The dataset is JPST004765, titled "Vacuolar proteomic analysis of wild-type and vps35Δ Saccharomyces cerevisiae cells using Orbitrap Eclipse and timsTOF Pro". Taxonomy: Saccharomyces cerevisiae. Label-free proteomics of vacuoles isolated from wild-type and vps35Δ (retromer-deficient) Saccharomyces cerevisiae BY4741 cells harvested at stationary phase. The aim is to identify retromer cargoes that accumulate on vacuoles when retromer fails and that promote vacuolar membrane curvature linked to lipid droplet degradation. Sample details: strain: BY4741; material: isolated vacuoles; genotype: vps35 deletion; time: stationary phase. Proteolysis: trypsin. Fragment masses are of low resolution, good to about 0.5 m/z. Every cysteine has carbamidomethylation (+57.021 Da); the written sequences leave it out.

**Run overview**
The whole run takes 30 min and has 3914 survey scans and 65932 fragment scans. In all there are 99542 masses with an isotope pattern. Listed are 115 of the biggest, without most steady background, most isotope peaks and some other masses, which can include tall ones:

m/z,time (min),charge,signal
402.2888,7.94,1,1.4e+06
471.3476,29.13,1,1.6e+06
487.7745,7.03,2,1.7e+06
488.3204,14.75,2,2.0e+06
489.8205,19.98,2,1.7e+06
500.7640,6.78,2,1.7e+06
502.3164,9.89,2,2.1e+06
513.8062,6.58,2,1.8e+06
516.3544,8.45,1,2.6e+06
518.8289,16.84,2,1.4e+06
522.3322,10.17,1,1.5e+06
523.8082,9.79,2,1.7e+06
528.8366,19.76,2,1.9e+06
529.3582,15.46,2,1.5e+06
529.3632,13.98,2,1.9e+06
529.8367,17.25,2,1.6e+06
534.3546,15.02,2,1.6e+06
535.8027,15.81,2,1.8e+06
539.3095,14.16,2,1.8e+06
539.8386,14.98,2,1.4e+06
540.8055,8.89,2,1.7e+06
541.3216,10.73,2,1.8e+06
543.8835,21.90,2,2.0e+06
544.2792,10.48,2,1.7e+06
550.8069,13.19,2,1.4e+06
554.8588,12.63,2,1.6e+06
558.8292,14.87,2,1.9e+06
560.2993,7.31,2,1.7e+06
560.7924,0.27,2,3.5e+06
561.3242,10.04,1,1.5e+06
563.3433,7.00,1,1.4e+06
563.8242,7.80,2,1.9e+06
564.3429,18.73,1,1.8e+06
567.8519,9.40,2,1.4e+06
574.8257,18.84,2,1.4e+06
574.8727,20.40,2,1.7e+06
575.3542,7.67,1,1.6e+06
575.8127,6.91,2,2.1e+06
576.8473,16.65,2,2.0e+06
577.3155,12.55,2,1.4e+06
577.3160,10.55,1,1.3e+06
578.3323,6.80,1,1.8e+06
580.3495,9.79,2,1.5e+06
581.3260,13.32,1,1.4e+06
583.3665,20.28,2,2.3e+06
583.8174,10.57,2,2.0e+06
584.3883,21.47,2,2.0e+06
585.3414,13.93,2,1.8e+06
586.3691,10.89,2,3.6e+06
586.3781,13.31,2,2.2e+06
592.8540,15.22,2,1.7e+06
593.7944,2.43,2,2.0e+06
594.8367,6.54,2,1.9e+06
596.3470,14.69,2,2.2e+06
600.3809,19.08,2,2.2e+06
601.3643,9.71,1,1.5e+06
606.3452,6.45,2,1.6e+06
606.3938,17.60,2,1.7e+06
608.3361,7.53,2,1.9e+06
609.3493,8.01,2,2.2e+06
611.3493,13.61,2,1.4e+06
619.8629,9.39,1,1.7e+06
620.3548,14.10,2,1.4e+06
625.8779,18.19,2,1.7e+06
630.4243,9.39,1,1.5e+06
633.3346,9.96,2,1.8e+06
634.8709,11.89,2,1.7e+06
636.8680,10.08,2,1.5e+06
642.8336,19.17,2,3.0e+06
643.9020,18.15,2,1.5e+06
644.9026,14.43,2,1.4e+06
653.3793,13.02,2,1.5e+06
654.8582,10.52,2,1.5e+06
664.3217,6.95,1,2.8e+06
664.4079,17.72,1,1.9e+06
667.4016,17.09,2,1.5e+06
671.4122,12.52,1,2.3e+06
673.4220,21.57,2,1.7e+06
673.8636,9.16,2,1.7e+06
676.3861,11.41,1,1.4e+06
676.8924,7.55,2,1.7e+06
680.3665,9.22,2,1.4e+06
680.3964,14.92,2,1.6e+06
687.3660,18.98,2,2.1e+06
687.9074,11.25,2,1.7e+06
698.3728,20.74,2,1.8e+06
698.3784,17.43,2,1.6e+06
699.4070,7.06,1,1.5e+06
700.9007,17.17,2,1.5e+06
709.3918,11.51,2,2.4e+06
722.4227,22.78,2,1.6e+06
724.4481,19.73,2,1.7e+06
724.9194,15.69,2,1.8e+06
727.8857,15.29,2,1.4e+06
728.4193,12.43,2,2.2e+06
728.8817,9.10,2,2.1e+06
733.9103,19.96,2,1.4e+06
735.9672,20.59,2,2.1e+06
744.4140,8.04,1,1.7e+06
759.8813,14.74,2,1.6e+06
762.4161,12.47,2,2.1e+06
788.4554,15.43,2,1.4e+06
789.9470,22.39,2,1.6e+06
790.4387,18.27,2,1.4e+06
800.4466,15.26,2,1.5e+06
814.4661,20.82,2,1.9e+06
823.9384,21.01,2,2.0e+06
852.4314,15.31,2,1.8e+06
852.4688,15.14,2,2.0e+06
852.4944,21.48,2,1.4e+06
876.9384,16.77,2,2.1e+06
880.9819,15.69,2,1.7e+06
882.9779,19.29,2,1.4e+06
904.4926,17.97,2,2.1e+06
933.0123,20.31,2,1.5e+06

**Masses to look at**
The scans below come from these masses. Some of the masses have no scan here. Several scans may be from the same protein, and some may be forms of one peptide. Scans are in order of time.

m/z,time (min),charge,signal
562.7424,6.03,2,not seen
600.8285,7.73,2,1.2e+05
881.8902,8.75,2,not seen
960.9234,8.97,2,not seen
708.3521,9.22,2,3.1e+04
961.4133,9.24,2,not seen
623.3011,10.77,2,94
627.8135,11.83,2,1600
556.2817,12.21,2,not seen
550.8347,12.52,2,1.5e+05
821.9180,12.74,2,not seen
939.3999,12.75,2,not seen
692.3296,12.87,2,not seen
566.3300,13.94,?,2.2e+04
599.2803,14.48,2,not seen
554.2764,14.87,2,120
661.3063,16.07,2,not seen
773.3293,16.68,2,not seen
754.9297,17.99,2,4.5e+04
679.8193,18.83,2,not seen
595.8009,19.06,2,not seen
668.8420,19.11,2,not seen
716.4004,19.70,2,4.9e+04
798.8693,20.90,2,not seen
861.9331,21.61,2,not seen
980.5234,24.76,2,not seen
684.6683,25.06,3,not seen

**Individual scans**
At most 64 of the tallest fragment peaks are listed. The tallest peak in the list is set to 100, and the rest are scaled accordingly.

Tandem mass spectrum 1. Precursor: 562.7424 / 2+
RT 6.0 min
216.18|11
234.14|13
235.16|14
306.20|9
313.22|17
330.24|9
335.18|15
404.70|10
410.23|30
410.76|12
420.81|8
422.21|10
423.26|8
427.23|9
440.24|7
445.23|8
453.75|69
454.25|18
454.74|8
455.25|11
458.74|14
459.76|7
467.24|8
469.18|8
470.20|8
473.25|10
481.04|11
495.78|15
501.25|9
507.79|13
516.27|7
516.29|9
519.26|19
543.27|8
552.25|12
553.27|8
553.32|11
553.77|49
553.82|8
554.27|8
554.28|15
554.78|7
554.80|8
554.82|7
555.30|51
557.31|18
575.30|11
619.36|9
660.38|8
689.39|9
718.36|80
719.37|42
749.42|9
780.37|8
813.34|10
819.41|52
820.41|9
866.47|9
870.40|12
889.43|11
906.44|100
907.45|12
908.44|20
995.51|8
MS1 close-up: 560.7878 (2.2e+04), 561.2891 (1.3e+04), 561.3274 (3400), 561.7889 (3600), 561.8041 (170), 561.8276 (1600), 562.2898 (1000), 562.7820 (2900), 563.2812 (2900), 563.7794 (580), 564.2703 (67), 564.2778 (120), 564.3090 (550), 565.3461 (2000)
Peak annotations: b3 306.20; y6++ 410.23; y7++ 453.75; y8++ 519.26; b5-H2O 552.25; prec-H2O++ 553.77; y4 555.30; y5 718.36; y5 isotope 719.37; b7 813.34; y6 819.41; y6 isotope 820.41; y7-NH3 889.43; y7 906.44; y7 isotope 907.45
What it could be:
  SMSTYNEHR	0.99
Source protein: Barrierpepsin (BAR1, P12630)

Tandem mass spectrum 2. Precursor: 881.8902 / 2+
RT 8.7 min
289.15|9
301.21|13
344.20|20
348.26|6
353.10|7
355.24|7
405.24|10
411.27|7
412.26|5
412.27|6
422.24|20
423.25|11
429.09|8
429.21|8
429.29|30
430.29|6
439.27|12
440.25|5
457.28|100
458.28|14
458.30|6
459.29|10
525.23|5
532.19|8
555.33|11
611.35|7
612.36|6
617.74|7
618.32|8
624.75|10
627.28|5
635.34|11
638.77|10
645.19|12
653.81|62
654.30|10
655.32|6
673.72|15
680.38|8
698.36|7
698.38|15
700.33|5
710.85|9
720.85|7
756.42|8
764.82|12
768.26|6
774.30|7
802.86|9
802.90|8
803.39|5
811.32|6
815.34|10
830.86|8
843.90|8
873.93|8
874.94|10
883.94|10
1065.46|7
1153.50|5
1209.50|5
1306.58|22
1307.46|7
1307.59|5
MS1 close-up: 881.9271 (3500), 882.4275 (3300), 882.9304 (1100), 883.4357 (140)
Peak annotations: b4 344.20; a5 429.29; b5-H2O 439.27; b5 457.28; b5 isotope 458.28; b7 611.35; y6-NH3 618.32; y6 635.34; y13++ 653.81; b8-H2O 680.38; b8 698.38; y16++ 802.86; y10 1065.46; y12 1209.50; y13 1306.58; y13 isotope 1307.46
What it could be:
  SAQGLPGSGEDETTGNDK	0.99
Source protein: Putative lipase ATG15 (ATG15, P25641)

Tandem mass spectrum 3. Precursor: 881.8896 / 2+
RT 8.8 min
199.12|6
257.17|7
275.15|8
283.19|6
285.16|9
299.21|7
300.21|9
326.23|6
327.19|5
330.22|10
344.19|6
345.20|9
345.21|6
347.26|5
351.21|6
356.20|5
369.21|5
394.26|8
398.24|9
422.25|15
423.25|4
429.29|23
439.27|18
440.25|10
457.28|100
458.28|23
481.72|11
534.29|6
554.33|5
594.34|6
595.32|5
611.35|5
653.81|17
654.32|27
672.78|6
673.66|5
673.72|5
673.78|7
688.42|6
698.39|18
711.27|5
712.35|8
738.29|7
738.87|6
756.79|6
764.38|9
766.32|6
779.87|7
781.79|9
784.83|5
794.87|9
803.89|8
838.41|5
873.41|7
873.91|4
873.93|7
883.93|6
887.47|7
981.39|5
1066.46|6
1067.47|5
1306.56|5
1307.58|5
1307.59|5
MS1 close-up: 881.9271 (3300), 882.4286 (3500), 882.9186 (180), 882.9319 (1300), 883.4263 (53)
Same precursor as scan 2 and at about the same time. The peaks in common include scan 2's b4, b5, b7, b8, y13 and y13++.
Peak annotations: b4-H2O 326.23; b4 344.19; a5 429.29; b5-H2O 439.27; b5 457.28; b5 isotope 458.28; y5 534.29; b6 554.33; b7-NH3 594.34; b7 611.35; y13++ 653.81; b8 698.39; b9-NH3 738.29; y15++ 738.87; y7 764.38; y17++ 838.41; b11-H2O 981.39; y13 1306.56
What it could be:
  SAQGLPGSGEDETTGNDK	0.99
Source protein: Putative lipase ATG15 (ATG15, P25641)

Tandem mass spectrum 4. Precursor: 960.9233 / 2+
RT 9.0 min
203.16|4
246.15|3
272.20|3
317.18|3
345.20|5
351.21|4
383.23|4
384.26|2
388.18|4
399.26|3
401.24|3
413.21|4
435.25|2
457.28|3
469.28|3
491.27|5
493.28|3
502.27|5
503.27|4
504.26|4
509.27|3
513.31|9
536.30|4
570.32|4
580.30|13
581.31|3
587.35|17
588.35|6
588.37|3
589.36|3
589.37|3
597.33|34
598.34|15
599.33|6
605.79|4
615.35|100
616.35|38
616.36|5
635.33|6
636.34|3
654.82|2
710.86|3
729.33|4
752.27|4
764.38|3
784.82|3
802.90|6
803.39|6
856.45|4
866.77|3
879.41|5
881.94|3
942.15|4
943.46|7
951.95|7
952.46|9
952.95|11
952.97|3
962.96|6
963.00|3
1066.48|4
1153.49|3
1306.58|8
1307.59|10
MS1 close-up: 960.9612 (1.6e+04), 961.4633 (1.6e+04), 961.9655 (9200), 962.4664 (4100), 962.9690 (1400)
Relative to scan 2, the neutral mass is about 158.07 Da heavier. The peaks in common include scan 2's y6, y13 and y16++. Moved by the same mass: scan 2's b4 to 502.27 (b6 here), b5 to 615.35 (b7 here), b8 to 856.45 (b10 here).
Peak annotations: b3 246.15; b4 317.18; b6 502.27; a7 587.35; b7-H2O 597.33; b7 615.35; b7 isotope 616.35; y6 635.33; y6 isotope 636.34; y7 764.38; y16++ 802.90; b10 856.45; y8 879.41; y18++ 881.94; prec-H2O++ 951.95; y13 1306.58
What it could be:
  GTSAQGLPGSGEDETTGNDK	0.90
Source protein: Putative lipase ATG15 (ATG15, P25641)

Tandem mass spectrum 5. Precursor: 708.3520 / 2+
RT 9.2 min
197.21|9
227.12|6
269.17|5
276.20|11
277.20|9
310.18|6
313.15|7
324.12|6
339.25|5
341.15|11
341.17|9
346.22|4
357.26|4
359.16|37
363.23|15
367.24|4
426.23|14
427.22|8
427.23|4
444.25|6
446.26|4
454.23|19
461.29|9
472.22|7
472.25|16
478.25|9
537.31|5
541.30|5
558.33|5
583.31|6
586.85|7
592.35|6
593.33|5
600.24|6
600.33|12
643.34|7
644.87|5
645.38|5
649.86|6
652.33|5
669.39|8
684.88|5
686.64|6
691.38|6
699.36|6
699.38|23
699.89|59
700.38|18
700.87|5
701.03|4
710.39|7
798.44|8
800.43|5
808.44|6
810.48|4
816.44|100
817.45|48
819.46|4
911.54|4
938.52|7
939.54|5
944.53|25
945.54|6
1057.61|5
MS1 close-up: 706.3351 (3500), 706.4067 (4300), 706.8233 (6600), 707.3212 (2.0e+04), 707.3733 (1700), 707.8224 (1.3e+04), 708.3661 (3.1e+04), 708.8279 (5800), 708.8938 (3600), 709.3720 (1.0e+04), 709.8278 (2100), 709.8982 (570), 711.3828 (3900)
Peak annotations: b2-NH3 227.12; y2 276.20; b3-H2O 341.15; y3-NH3 346.22; b3 359.16; y3 363.23; a4 444.25; b4-H2O 454.23; b4 472.25; y4 478.25; b5-NH3 583.31; y10++ 586.85; b5 600.33; a6 669.39; prec-H2O++ 699.38; y7-H2O 798.44; b7-NH3 808.44; y7 816.44; y7 isotope 817.45; b8 938.52; y8 944.53; y8 isotope 945.54; y9 1057.61
What it could be:
  ENDLKPQIDSEK	0.99
Source protein: Uncharacterized protein YKL063C (YKL063C, P35725)

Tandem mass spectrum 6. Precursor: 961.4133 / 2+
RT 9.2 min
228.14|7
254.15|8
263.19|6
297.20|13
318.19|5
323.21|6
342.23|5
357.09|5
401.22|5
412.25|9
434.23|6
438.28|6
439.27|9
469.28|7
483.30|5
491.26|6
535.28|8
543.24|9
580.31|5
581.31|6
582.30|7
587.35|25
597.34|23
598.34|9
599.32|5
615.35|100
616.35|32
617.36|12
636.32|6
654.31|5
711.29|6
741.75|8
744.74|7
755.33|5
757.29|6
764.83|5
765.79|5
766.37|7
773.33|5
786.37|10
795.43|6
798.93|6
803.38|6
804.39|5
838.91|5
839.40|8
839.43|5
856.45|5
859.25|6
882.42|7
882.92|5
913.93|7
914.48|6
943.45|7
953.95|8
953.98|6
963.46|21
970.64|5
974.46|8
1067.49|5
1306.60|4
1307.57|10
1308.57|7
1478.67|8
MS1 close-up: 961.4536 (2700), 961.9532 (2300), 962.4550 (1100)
Peak annotations: nothing assigned
What it could be: unidentified

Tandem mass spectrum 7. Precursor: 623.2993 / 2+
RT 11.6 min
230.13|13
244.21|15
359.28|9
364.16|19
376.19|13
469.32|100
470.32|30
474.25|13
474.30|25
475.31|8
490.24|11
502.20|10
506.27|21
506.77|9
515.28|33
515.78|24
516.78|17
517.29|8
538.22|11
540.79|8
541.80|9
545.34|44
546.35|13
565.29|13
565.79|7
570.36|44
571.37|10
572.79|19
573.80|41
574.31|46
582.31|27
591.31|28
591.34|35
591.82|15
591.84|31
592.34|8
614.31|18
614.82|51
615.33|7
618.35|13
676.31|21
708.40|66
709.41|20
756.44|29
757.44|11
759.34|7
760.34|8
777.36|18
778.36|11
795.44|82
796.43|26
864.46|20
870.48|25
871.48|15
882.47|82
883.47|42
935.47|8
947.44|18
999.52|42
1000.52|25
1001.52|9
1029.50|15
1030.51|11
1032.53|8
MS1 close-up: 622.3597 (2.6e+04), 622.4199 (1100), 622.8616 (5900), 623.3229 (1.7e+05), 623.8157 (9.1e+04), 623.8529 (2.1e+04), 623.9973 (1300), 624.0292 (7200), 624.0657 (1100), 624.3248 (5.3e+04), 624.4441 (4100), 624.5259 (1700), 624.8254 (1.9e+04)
Peak annotations: y2 244.21; b3 376.19; y5 469.32; y5 isotope 470.32; b4 490.24; y6 570.36; y6 isotope 571.37; y10++ 573.80; prec-H2O++ 614.31; b5 676.31; y7 756.44; y7 isotope 757.44; b6-H2O 759.34; b6-NH3 760.34; b6 777.36; b6 isotope 778.36; y8 870.48; y8 isotope 871.48; y9 999.52; y9 isotope 1000.52
What it could be:
  VM[Oxidation]ENWTPGAPK	0.99
Source protein: Aromatic/aminoadipate aminotransferase 1 (ARO8, P53090)

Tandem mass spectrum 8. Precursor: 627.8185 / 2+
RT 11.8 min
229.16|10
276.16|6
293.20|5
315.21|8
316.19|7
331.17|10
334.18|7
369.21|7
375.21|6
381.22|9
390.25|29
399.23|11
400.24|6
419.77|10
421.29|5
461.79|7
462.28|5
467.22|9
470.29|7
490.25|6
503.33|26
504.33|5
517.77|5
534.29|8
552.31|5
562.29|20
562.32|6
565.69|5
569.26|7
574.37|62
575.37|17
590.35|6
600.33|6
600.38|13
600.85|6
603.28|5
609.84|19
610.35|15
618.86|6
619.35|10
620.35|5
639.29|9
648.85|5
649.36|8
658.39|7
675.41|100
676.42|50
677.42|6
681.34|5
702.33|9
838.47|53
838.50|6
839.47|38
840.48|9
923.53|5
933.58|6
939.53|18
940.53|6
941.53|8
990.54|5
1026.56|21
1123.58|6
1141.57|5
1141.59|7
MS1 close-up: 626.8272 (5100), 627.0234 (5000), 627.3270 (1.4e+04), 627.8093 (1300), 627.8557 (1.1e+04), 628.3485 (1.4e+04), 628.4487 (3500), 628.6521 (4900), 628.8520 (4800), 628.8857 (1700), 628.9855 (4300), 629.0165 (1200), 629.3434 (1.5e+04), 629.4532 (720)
Peak annotations: b2 229.16; b3 316.19; y3 390.25; b4-H2O 399.23; y7++ 419.77; y8++ 470.29; y4 503.33; y4 isotope 504.33; a5 552.31; b5-H2O 562.29; y5 574.37; y5 isotope 575.37; prec-H2O++ 618.86; y6-NH3 658.39; y6 675.41; y6 isotope 676.42; b6 681.34; y7 838.47; y8 939.53; y8 isotope 940.53; y9 1026.56; y10-H2O 1123.58; y10 1141.59
What it could be:
  IDSTYTALSQR	0.99
Source protein: Probable mannosyltransferase YUR1 (YUR1, P26725)

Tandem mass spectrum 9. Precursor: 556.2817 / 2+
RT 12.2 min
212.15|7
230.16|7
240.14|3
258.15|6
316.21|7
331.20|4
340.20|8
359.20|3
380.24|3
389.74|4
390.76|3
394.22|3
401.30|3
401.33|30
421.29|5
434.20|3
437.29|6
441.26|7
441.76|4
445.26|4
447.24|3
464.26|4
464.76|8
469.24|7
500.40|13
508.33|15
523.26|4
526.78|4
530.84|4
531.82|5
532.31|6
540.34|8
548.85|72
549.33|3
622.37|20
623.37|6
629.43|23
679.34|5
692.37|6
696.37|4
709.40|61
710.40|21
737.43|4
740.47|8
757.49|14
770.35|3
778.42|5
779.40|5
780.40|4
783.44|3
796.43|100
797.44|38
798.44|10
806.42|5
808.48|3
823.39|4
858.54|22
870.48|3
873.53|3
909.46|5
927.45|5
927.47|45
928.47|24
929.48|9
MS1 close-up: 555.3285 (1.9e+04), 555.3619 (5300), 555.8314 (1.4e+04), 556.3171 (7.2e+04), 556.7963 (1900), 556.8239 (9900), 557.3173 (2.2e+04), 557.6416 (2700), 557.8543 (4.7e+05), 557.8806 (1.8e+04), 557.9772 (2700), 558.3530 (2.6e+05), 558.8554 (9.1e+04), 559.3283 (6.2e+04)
Peak annotations: b3 316.21; y3 437.29; y4 508.33; y5 622.37; y5 isotope 623.37; y6-NH3 692.37; y6 709.40; y6 isotope 710.40; y7-H2O 778.42; y7-NH3 779.40; y7 796.43; y7 isotope 797.44; y8 927.47; y8 isotope 928.47
What it could be:
  ALMSSNAYVR	0.99
Source protein: Putative lipase ATG15 (ATG15, P25641)

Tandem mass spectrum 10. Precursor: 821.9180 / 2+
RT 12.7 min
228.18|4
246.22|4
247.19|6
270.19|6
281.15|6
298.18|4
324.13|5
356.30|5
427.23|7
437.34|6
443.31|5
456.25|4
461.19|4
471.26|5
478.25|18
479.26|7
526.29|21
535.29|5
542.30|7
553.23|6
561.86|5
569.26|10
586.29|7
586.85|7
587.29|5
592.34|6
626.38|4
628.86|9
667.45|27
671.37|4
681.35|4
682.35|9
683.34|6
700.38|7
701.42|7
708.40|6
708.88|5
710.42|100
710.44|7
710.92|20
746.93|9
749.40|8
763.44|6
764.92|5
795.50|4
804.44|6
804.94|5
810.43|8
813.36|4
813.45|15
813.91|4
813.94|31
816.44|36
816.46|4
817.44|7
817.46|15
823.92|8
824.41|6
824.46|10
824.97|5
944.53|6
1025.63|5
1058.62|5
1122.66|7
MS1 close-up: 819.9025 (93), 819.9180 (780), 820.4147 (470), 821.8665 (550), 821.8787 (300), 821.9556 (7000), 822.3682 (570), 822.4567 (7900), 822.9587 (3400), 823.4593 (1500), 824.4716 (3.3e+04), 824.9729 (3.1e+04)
Compared with scan 5, the neutral mass is about 227.13 Da heavier. Shared peaks include scan 5's y4, y7 and y8. Moved by the same mass: that scan's b3 to 586.29 (b5 here).
Peak annotations: b2 228.18; a4 443.31; y4-NH3 461.19; b4 471.26; y4 478.25; y4 isotope 479.26; b5-NH3 569.26; b5 586.29; a6 671.37; b6-H2O 681.35; b6-NH3 682.35; y6-H2O 701.42; b7-NH3 810.43; y7 816.44; y8 944.53
What it could be:
  NLENDLKPQIDSEK	0.99
Source protein: Uncharacterized protein YKL063C (YKL063C, P35725)

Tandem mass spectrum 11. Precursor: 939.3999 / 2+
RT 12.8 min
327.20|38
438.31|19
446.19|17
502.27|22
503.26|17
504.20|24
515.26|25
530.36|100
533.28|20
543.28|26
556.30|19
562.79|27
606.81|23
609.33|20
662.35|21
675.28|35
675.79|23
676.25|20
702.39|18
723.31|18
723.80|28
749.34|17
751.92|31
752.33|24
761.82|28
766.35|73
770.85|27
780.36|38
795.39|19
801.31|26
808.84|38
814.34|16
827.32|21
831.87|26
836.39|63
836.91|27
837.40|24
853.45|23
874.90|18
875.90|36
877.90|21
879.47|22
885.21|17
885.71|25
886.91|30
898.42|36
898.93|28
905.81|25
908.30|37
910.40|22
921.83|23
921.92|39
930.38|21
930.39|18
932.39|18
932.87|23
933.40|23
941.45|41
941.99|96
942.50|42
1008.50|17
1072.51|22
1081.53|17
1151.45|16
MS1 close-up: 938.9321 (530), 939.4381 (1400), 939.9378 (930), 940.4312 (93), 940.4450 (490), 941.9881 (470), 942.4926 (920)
Peak annotations: nothing assigned
What it could be: not identified

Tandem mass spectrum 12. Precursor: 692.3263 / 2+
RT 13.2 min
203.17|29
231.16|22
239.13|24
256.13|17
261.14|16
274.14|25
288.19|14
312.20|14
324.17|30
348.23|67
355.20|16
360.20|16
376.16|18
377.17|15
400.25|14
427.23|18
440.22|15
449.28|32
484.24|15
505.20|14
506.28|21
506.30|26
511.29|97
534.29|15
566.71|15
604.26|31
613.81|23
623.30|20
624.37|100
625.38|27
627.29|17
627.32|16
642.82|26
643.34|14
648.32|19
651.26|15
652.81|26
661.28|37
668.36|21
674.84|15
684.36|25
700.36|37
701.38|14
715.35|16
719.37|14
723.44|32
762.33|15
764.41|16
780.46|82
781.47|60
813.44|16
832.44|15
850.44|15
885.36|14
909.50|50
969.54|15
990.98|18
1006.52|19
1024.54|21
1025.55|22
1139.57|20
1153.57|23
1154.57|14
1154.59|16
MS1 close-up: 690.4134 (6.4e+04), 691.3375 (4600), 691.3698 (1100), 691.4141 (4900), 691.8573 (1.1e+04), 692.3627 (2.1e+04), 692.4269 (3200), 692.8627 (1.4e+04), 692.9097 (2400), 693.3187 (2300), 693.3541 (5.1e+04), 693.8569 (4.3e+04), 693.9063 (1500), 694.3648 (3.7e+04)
Peak annotations: a2 203.17; b2 231.16; y3-NH3 274.14; y4 348.23; b3 360.20; y5 511.29; b5 604.26; y6 624.37; y6 isotope 625.38; y12++ 642.82; b6 661.28; y7 723.44; y8 780.46; y9 909.50; y10-H2O 1006.52; y10 1024.54; y11 1153.57; y11 isotope 1154.57
What it could be:
  VMEDEGVLYGGSK	0.99
Source protein: Probable mannosyltransferase YUR1 (YUR1, P26725)

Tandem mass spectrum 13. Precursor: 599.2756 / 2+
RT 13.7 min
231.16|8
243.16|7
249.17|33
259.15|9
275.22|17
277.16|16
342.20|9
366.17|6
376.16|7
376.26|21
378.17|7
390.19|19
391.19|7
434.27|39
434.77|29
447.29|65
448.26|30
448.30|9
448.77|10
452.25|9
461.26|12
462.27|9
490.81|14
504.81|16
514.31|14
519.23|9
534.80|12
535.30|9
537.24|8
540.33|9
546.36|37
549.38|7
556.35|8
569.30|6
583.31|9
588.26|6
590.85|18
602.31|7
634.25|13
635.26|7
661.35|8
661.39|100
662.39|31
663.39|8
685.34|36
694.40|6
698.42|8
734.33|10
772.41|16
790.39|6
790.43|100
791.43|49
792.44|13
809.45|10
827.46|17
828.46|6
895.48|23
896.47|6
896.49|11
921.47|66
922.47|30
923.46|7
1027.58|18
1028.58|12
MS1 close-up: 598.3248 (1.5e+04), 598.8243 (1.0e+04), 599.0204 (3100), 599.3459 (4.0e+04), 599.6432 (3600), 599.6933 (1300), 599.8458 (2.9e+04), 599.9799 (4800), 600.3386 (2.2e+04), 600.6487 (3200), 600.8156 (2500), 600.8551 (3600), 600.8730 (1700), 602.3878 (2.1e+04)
Peak annotations: a2 249.17; b2-H2O 259.15; y3 275.22; b2 277.16; y4 376.26; b3-H2O 390.19; y5 447.29; y9++ 461.26; b4-H2O 519.23; y10++ 534.80; b4 537.24; y6 546.36; b5-H2O 634.25; y7 661.39; y7 isotope 662.39; y8-H2O 772.41; y8 790.43; y8 isotope 791.43; y9 921.47; y9 isotope 922.47; b8 923.46
What it could be:
  EFMEDVATAGK	0.99
Source protein: Ribonucleoside-diphosphate reductase small chain 2 (RNR4, P49723)

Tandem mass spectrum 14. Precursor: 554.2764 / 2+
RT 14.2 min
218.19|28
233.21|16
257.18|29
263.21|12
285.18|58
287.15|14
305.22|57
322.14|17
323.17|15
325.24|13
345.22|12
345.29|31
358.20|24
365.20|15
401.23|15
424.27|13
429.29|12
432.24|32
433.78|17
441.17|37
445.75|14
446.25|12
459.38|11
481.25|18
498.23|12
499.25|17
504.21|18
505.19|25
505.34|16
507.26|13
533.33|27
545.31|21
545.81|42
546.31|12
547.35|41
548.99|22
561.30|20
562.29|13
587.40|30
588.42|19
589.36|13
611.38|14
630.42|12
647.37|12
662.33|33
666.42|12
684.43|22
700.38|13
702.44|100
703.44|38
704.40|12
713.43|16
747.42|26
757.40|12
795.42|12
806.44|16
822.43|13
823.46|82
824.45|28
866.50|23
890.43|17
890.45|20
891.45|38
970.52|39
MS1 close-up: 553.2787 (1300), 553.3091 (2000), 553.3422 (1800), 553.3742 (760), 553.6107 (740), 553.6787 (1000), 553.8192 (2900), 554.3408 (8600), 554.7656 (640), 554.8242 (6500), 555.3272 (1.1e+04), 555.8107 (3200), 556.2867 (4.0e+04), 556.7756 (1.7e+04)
Peak annotations: y2 218.19; a2 257.18; b2 285.18; y4-NH3 429.29; b3 432.24; y4 446.25; prec-H2O++ 545.31; y5 547.35; b4 561.30; b5 662.33; b6-H2O 757.40; y7-NH3 806.44; y7 823.46; y7 isotope 824.45; b7 890.45; y8 970.52
What it could be:
  HFFETLDAK	0.99
Source protein: Probable mannosyltransferase YUR1 (YUR1, P26725)

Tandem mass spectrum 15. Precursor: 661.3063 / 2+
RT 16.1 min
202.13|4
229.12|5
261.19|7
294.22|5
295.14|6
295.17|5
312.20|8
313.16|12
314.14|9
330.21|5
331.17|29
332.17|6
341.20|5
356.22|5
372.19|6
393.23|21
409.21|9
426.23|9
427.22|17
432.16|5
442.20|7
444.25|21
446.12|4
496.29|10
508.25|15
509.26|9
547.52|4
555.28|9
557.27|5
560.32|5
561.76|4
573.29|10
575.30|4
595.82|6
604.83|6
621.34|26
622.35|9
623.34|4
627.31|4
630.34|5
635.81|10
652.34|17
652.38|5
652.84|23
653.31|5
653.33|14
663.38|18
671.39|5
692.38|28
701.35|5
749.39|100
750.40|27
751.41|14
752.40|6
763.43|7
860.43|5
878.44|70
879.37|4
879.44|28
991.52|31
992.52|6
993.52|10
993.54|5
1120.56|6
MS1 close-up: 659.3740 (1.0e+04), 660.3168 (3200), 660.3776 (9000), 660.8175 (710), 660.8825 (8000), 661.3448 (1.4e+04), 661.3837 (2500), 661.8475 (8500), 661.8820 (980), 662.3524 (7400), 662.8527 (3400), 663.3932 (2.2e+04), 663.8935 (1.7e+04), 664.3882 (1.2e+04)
Peak annotations: b2 202.13; b3-H2O 313.16; b3 331.17; y3 393.23; b4-H2O 426.23; b4-NH3 427.22; b4 444.25; y9++ 496.29; y4 508.25; b5-H2O 555.28; b5 573.29; y5 621.34; y5 isotope 622.35; b6 630.34; prec-H2O++ 652.34; y6 692.38; b7 701.35; y7 749.39; y7 isotope 750.40; y8-H2O 860.43; y8 878.44; y8 isotope 879.37; y9 991.52; y9 isotope 992.52; y10 1120.56
What it could be:
  NSELEGALDSMR	0.99
Source protein: Probable mannosyltransferase YUR1 (YUR1, P26725)

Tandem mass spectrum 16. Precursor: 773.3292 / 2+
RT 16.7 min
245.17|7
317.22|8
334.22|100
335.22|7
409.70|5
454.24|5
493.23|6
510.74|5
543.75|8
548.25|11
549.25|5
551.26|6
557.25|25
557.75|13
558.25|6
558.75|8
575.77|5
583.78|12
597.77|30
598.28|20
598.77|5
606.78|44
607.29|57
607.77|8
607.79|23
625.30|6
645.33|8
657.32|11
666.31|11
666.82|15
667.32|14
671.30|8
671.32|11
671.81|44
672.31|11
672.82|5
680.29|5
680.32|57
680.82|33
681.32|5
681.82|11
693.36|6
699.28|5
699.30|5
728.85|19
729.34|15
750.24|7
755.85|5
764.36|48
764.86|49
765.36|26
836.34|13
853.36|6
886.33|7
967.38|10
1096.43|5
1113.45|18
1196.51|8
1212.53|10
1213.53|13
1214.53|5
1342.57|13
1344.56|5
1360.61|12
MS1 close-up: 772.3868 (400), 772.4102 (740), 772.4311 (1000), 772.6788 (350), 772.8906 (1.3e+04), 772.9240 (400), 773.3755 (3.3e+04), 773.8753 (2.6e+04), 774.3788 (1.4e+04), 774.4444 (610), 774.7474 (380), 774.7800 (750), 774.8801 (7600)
Peak annotations: y3 334.22; b4-H2O 454.24; b9++ 557.25; b10++ 606.78; b11++ 680.32; y6 693.36; b6-NH3 699.30; b12++ 728.85; prec-H2O++ 764.36; b7-NH3 836.34; b7 853.36; b8-NH3 967.38; b9-NH3 1096.43; b9 1113.45; b10 1212.53; b11-NH3 1342.57
What it could be:
  QVEDEDHMEVFPA	0.75
Source protein: Heat shock protein homolog SSE1 (SSE1, P32589), if the peptide is right

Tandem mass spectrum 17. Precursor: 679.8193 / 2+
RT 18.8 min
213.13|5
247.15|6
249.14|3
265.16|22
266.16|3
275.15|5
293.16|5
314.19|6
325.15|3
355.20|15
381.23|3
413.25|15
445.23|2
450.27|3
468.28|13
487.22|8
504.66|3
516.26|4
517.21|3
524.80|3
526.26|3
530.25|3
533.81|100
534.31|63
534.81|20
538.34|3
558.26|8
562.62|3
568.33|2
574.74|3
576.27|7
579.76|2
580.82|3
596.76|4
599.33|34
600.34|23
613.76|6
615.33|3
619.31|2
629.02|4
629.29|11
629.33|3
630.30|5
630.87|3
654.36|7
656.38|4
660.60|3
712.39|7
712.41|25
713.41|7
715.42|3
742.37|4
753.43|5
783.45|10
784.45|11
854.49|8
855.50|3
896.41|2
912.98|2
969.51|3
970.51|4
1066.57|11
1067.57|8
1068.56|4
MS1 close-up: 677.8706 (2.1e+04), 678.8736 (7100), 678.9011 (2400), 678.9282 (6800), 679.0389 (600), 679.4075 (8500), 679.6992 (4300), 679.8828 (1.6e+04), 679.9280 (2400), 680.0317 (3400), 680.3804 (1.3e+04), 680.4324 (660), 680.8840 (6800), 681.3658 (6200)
Peak annotations: y2 213.13; a2 265.16; b2-H2O 275.15; b2 293.16; y3 314.19; y4 413.25; b4-H2O 487.22; y10++ 533.81; b5-H2O 558.26; b5 576.27; y5 599.33; y11++ 615.33; a6 619.31; b6-H2O 629.29; y6 712.41; y6 isotope 713.41; b7-H2O 742.37; y7 783.45; y8 854.49; y8 isotope 855.50; y9 969.51; y10 1066.57; y10 isotope 1067.57
What it could be:
  EYPDAAIWVTGH	0.99
Source protein: Putative lipase ATG15 (ATG15, P25641)

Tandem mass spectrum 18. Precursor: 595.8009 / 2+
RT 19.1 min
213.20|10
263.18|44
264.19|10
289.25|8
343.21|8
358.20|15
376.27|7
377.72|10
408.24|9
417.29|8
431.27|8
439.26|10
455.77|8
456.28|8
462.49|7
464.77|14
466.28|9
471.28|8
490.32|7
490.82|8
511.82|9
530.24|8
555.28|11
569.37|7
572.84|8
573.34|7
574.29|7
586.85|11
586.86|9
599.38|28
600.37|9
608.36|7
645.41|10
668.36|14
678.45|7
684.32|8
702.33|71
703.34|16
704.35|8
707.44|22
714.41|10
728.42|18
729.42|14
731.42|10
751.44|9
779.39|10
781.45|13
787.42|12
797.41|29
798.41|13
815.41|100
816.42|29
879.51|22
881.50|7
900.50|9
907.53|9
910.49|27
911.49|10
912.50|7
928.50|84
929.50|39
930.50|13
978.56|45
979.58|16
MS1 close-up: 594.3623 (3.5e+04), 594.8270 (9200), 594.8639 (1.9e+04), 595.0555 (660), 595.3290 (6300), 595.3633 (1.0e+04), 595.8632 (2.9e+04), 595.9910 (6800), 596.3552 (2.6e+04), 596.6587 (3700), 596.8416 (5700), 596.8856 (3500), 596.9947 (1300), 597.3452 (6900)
Peak annotations: y2 263.18; y3-H2O 358.20; y3 376.27; y7++ 431.27; y4-H2O 471.28; b5-H2O 555.28; b5 573.34; prec-H2O++ 586.85; b6-H2O 684.32; b6 702.33; b6 isotope 703.34; b7-H2O 797.41; b7 815.41; b7 isotope 816.42; b8-H2O 910.49; b8 928.50; b8 isotope 929.50
What it could be:
  EAEKDEILLM	0.99
Source protein: Ribonucleoside-diphosphate reductase small chain 2 (RNR4, P49723)

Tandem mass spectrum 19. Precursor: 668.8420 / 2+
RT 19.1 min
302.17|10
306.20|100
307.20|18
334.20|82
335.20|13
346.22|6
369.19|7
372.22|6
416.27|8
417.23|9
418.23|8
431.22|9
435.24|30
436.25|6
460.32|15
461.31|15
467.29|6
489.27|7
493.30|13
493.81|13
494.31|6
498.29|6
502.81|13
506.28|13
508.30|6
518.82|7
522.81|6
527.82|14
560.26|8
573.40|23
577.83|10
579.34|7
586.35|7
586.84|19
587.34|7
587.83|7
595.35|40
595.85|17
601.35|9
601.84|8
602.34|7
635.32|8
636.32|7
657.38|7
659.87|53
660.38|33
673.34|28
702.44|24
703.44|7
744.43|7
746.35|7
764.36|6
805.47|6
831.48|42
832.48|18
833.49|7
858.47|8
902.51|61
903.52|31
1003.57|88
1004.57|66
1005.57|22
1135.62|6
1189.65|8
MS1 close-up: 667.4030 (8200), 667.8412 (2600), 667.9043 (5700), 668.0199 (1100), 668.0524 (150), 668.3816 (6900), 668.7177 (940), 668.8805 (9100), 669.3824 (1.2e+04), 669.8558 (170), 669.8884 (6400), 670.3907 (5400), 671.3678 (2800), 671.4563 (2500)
Peak annotations: a2 306.20; b2 334.20; y7++ 416.27; b3-H2O 417.23; b3 435.24; b3 isotope 436.25; y4 460.32; b4-NH3 489.27; y9-H2O++ 493.30; b4 506.28; y5 573.40; y10-H2O++ 586.35; y10++ 595.35; b5 635.32; prec-H2O++ 659.87; y6 702.44; y6 isotope 703.44; b6-H2O 746.35; b6 764.36; y7 831.48; y7 isotope 832.48; y8 902.51; y8 isotope 903.52; y9 1003.57; y9 isotope 1004.57; y10 1189.65
What it could be:
  FWTAEEIELAK	0.99
Source protein: Ribonucleoside-diphosphate reductase small chain 2 (RNR4, P49723)

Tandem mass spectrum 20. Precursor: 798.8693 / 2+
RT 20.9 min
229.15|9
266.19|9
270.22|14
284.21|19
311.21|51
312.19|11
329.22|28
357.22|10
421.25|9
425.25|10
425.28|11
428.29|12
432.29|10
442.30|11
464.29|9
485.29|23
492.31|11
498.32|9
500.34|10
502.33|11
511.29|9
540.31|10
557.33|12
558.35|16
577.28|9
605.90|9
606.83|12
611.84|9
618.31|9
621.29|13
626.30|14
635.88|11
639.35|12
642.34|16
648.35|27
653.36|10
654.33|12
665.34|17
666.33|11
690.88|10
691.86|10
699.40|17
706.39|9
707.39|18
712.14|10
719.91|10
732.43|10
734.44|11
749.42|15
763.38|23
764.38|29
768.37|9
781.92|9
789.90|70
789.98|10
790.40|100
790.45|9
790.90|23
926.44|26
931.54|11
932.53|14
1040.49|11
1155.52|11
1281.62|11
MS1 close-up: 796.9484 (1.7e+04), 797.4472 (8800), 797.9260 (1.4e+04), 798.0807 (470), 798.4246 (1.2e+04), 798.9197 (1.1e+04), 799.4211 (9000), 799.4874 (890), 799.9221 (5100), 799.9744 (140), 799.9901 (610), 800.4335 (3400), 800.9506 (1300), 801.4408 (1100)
Peak annotations: b3-H2O 311.21; b3 329.22; b4-NH3 425.28; b4 442.30; y3 485.29; b5-NH3 540.31; b5 557.33; y4 648.35; b6-H2O 653.36; b6-NH3 654.33; y5 763.38; prec-H2O++ 789.90; y6 926.44; b8-H2O 931.54; y7 1040.49; y8 1155.52
What it could be:
  QSILDNYDYYFR	0.99
Source protein: Probable mannosyltransferase YUR1 (YUR1, P26725)

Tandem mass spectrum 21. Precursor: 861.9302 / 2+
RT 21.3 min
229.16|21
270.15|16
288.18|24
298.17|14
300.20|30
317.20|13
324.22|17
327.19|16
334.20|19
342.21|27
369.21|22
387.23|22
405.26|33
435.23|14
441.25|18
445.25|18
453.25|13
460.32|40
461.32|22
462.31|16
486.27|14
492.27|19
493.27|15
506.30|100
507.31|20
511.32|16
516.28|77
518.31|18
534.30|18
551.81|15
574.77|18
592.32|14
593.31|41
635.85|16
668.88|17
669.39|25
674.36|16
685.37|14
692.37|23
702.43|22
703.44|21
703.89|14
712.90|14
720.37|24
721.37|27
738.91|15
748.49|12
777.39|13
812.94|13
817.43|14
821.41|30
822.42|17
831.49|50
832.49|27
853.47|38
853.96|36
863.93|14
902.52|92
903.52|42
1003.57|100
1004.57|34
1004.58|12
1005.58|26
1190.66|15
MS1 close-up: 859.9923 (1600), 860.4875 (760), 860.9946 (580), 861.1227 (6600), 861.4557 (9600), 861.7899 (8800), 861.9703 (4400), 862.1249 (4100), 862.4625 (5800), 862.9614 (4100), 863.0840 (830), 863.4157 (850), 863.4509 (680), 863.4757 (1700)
Compared with scan 19, this peptide measures about 386.18 Da heavier. Recurring here: scan 19's y4, y6, y7, y8 and y9. Moved by the same mass: scan 19's b2 to 720.37 (b6 here), b3 to 821.41 (b7 here).
Peak annotations: b2 229.16; b3 300.20; b4-H2O 369.21; b4 387.23; y4 460.32; a5 506.30; b5-H2O 516.28; b5 534.30; y11++ 668.88; y6-NH3 685.37; a6 692.37; y6 702.43; b6 720.37; b7 821.41; b7 isotope 822.42; y7 831.49; y7 isotope 832.49; y8 902.52; y8 isotope 903.52; y9 1003.57; y9 isotope 1004.57
What it could be:
  VEASFWTAEEIELAK	0.99
Source protein: Ribonucleoside-diphosphate reductase small chain 2 (RNR4, P49723)

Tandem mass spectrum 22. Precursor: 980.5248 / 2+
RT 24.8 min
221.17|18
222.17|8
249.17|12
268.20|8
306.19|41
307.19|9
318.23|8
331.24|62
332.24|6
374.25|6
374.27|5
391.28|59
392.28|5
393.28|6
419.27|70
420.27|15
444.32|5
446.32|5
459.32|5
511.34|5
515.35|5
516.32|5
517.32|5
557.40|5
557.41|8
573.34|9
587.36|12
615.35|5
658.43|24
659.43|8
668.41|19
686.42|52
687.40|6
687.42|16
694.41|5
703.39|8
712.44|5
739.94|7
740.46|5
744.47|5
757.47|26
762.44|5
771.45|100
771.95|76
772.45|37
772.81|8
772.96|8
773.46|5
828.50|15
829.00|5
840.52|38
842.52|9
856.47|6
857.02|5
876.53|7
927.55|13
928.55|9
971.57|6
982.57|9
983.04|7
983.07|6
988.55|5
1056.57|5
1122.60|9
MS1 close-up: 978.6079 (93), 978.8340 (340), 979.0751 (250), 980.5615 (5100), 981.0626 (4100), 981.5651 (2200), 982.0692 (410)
Peak annotations: a2 221.17; b2 249.17; b3 306.19; y3 331.24; a4 391.28; b4 419.27; b4 isotope 420.27; y4 444.32; b5 516.32; y5 557.41; b6 587.36; a7 658.43; b7-H2O or y6-H2O 668.41; y6 or b7 686.42; b8-NH3 740.46; b8 757.47; y15++ 771.45; y8 840.52; y17++ 856.47; a9 876.53; y9 927.55; y9 isotope 928.55; prec-H2O++ 971.57; y10 1056.57
What it could be:
  TFGLPAVAFESPGELLPSK	0.99
Source protein: Putative lipase ATG15 (ATG15, P25641)

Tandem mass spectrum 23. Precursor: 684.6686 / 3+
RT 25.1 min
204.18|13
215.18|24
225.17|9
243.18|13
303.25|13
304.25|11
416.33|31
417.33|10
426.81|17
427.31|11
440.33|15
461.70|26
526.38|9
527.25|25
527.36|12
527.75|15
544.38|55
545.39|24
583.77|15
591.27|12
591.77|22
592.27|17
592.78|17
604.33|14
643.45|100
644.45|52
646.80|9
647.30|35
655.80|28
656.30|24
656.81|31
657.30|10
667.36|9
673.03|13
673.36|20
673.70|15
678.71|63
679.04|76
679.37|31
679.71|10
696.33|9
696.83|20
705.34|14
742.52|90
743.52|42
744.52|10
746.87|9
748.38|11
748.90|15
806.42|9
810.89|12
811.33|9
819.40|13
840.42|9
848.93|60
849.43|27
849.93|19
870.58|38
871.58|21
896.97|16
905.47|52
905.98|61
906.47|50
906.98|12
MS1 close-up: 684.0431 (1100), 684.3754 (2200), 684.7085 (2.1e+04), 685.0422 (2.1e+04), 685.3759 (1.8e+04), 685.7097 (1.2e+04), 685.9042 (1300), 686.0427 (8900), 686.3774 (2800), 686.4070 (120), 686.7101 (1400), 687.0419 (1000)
Peak annotations: nothing assigned
What it could be: unassigned

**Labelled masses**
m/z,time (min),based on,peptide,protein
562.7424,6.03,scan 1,SMSTYNEHR,BAR1
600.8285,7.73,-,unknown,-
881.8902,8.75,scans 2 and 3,SAQGLPGSGEDETTGNDK,ATG15
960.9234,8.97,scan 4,GTSAQGLPGSGEDETTGNDK,ATG15
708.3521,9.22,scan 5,ENDLKPQIDSEK,YKL063C
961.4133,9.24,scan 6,unknown,-
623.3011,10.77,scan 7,VM[Oxidation]ENWTPGAPK,ARO8
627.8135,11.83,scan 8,IDSTYTALSQR,YUR1
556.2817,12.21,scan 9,ALMSSNAYVR,ATG15
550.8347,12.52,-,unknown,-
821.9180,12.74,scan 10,NLENDLKPQIDSEK,YKL063C
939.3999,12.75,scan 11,unknown,-
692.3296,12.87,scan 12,VMEDEGVLYGGSK,YUR1
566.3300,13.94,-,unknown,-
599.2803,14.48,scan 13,EFMEDVATAGK,RNR4
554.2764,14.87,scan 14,HFFETLDAK,YUR1
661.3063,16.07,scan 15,NSELEGALDSMR,YUR1
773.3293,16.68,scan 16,QVEDEDHMEVFPA (uncertain),"SSE1, if the peptide is right"
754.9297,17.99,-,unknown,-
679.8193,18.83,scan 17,EYPDAAIWVTGH,ATG15
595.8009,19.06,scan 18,EAEKDEILLM,RNR4
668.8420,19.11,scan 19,FWTAEEIELAK,RNR4
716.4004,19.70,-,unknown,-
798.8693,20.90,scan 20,QSILDNYDYYFR,YUR1
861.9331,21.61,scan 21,VEASFWTAEEIELAK,RNR4
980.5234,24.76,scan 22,TFGLPAVAFESPGELLPSK,ATG15
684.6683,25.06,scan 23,unknown,-

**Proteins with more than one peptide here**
- Scans 2, 3, 4, 9, 17 and 22: 5 peptides of Putative lipase ATG15 (ATG15, P25641). These scans cover residues 184-193, 241-260, 320-331 and 344-362 of its 520 residues.
- Scans 5 and 10: 2 peptides of Uncharacterized protein YKL063C (YKL063C, P35725). These scans cover residues 119-132 of its 167 residues.
- Scans 8, 12, 14, 15 and 20: 5 peptides of Probable mannosyltransferase YUR1 (YUR1, P26725). These scans cover residues 37-47, 101-112, 177-189, 205-216 and 327-335 of its 428 residues.
- Scans 13, 18, 19 and 21: 4 peptides of Ribonucleoside-diphosphate reductase small chain 2 (RNR4, P49723). These scans cover residues 20-29, 52-66 and 302-312 of its 345 residues.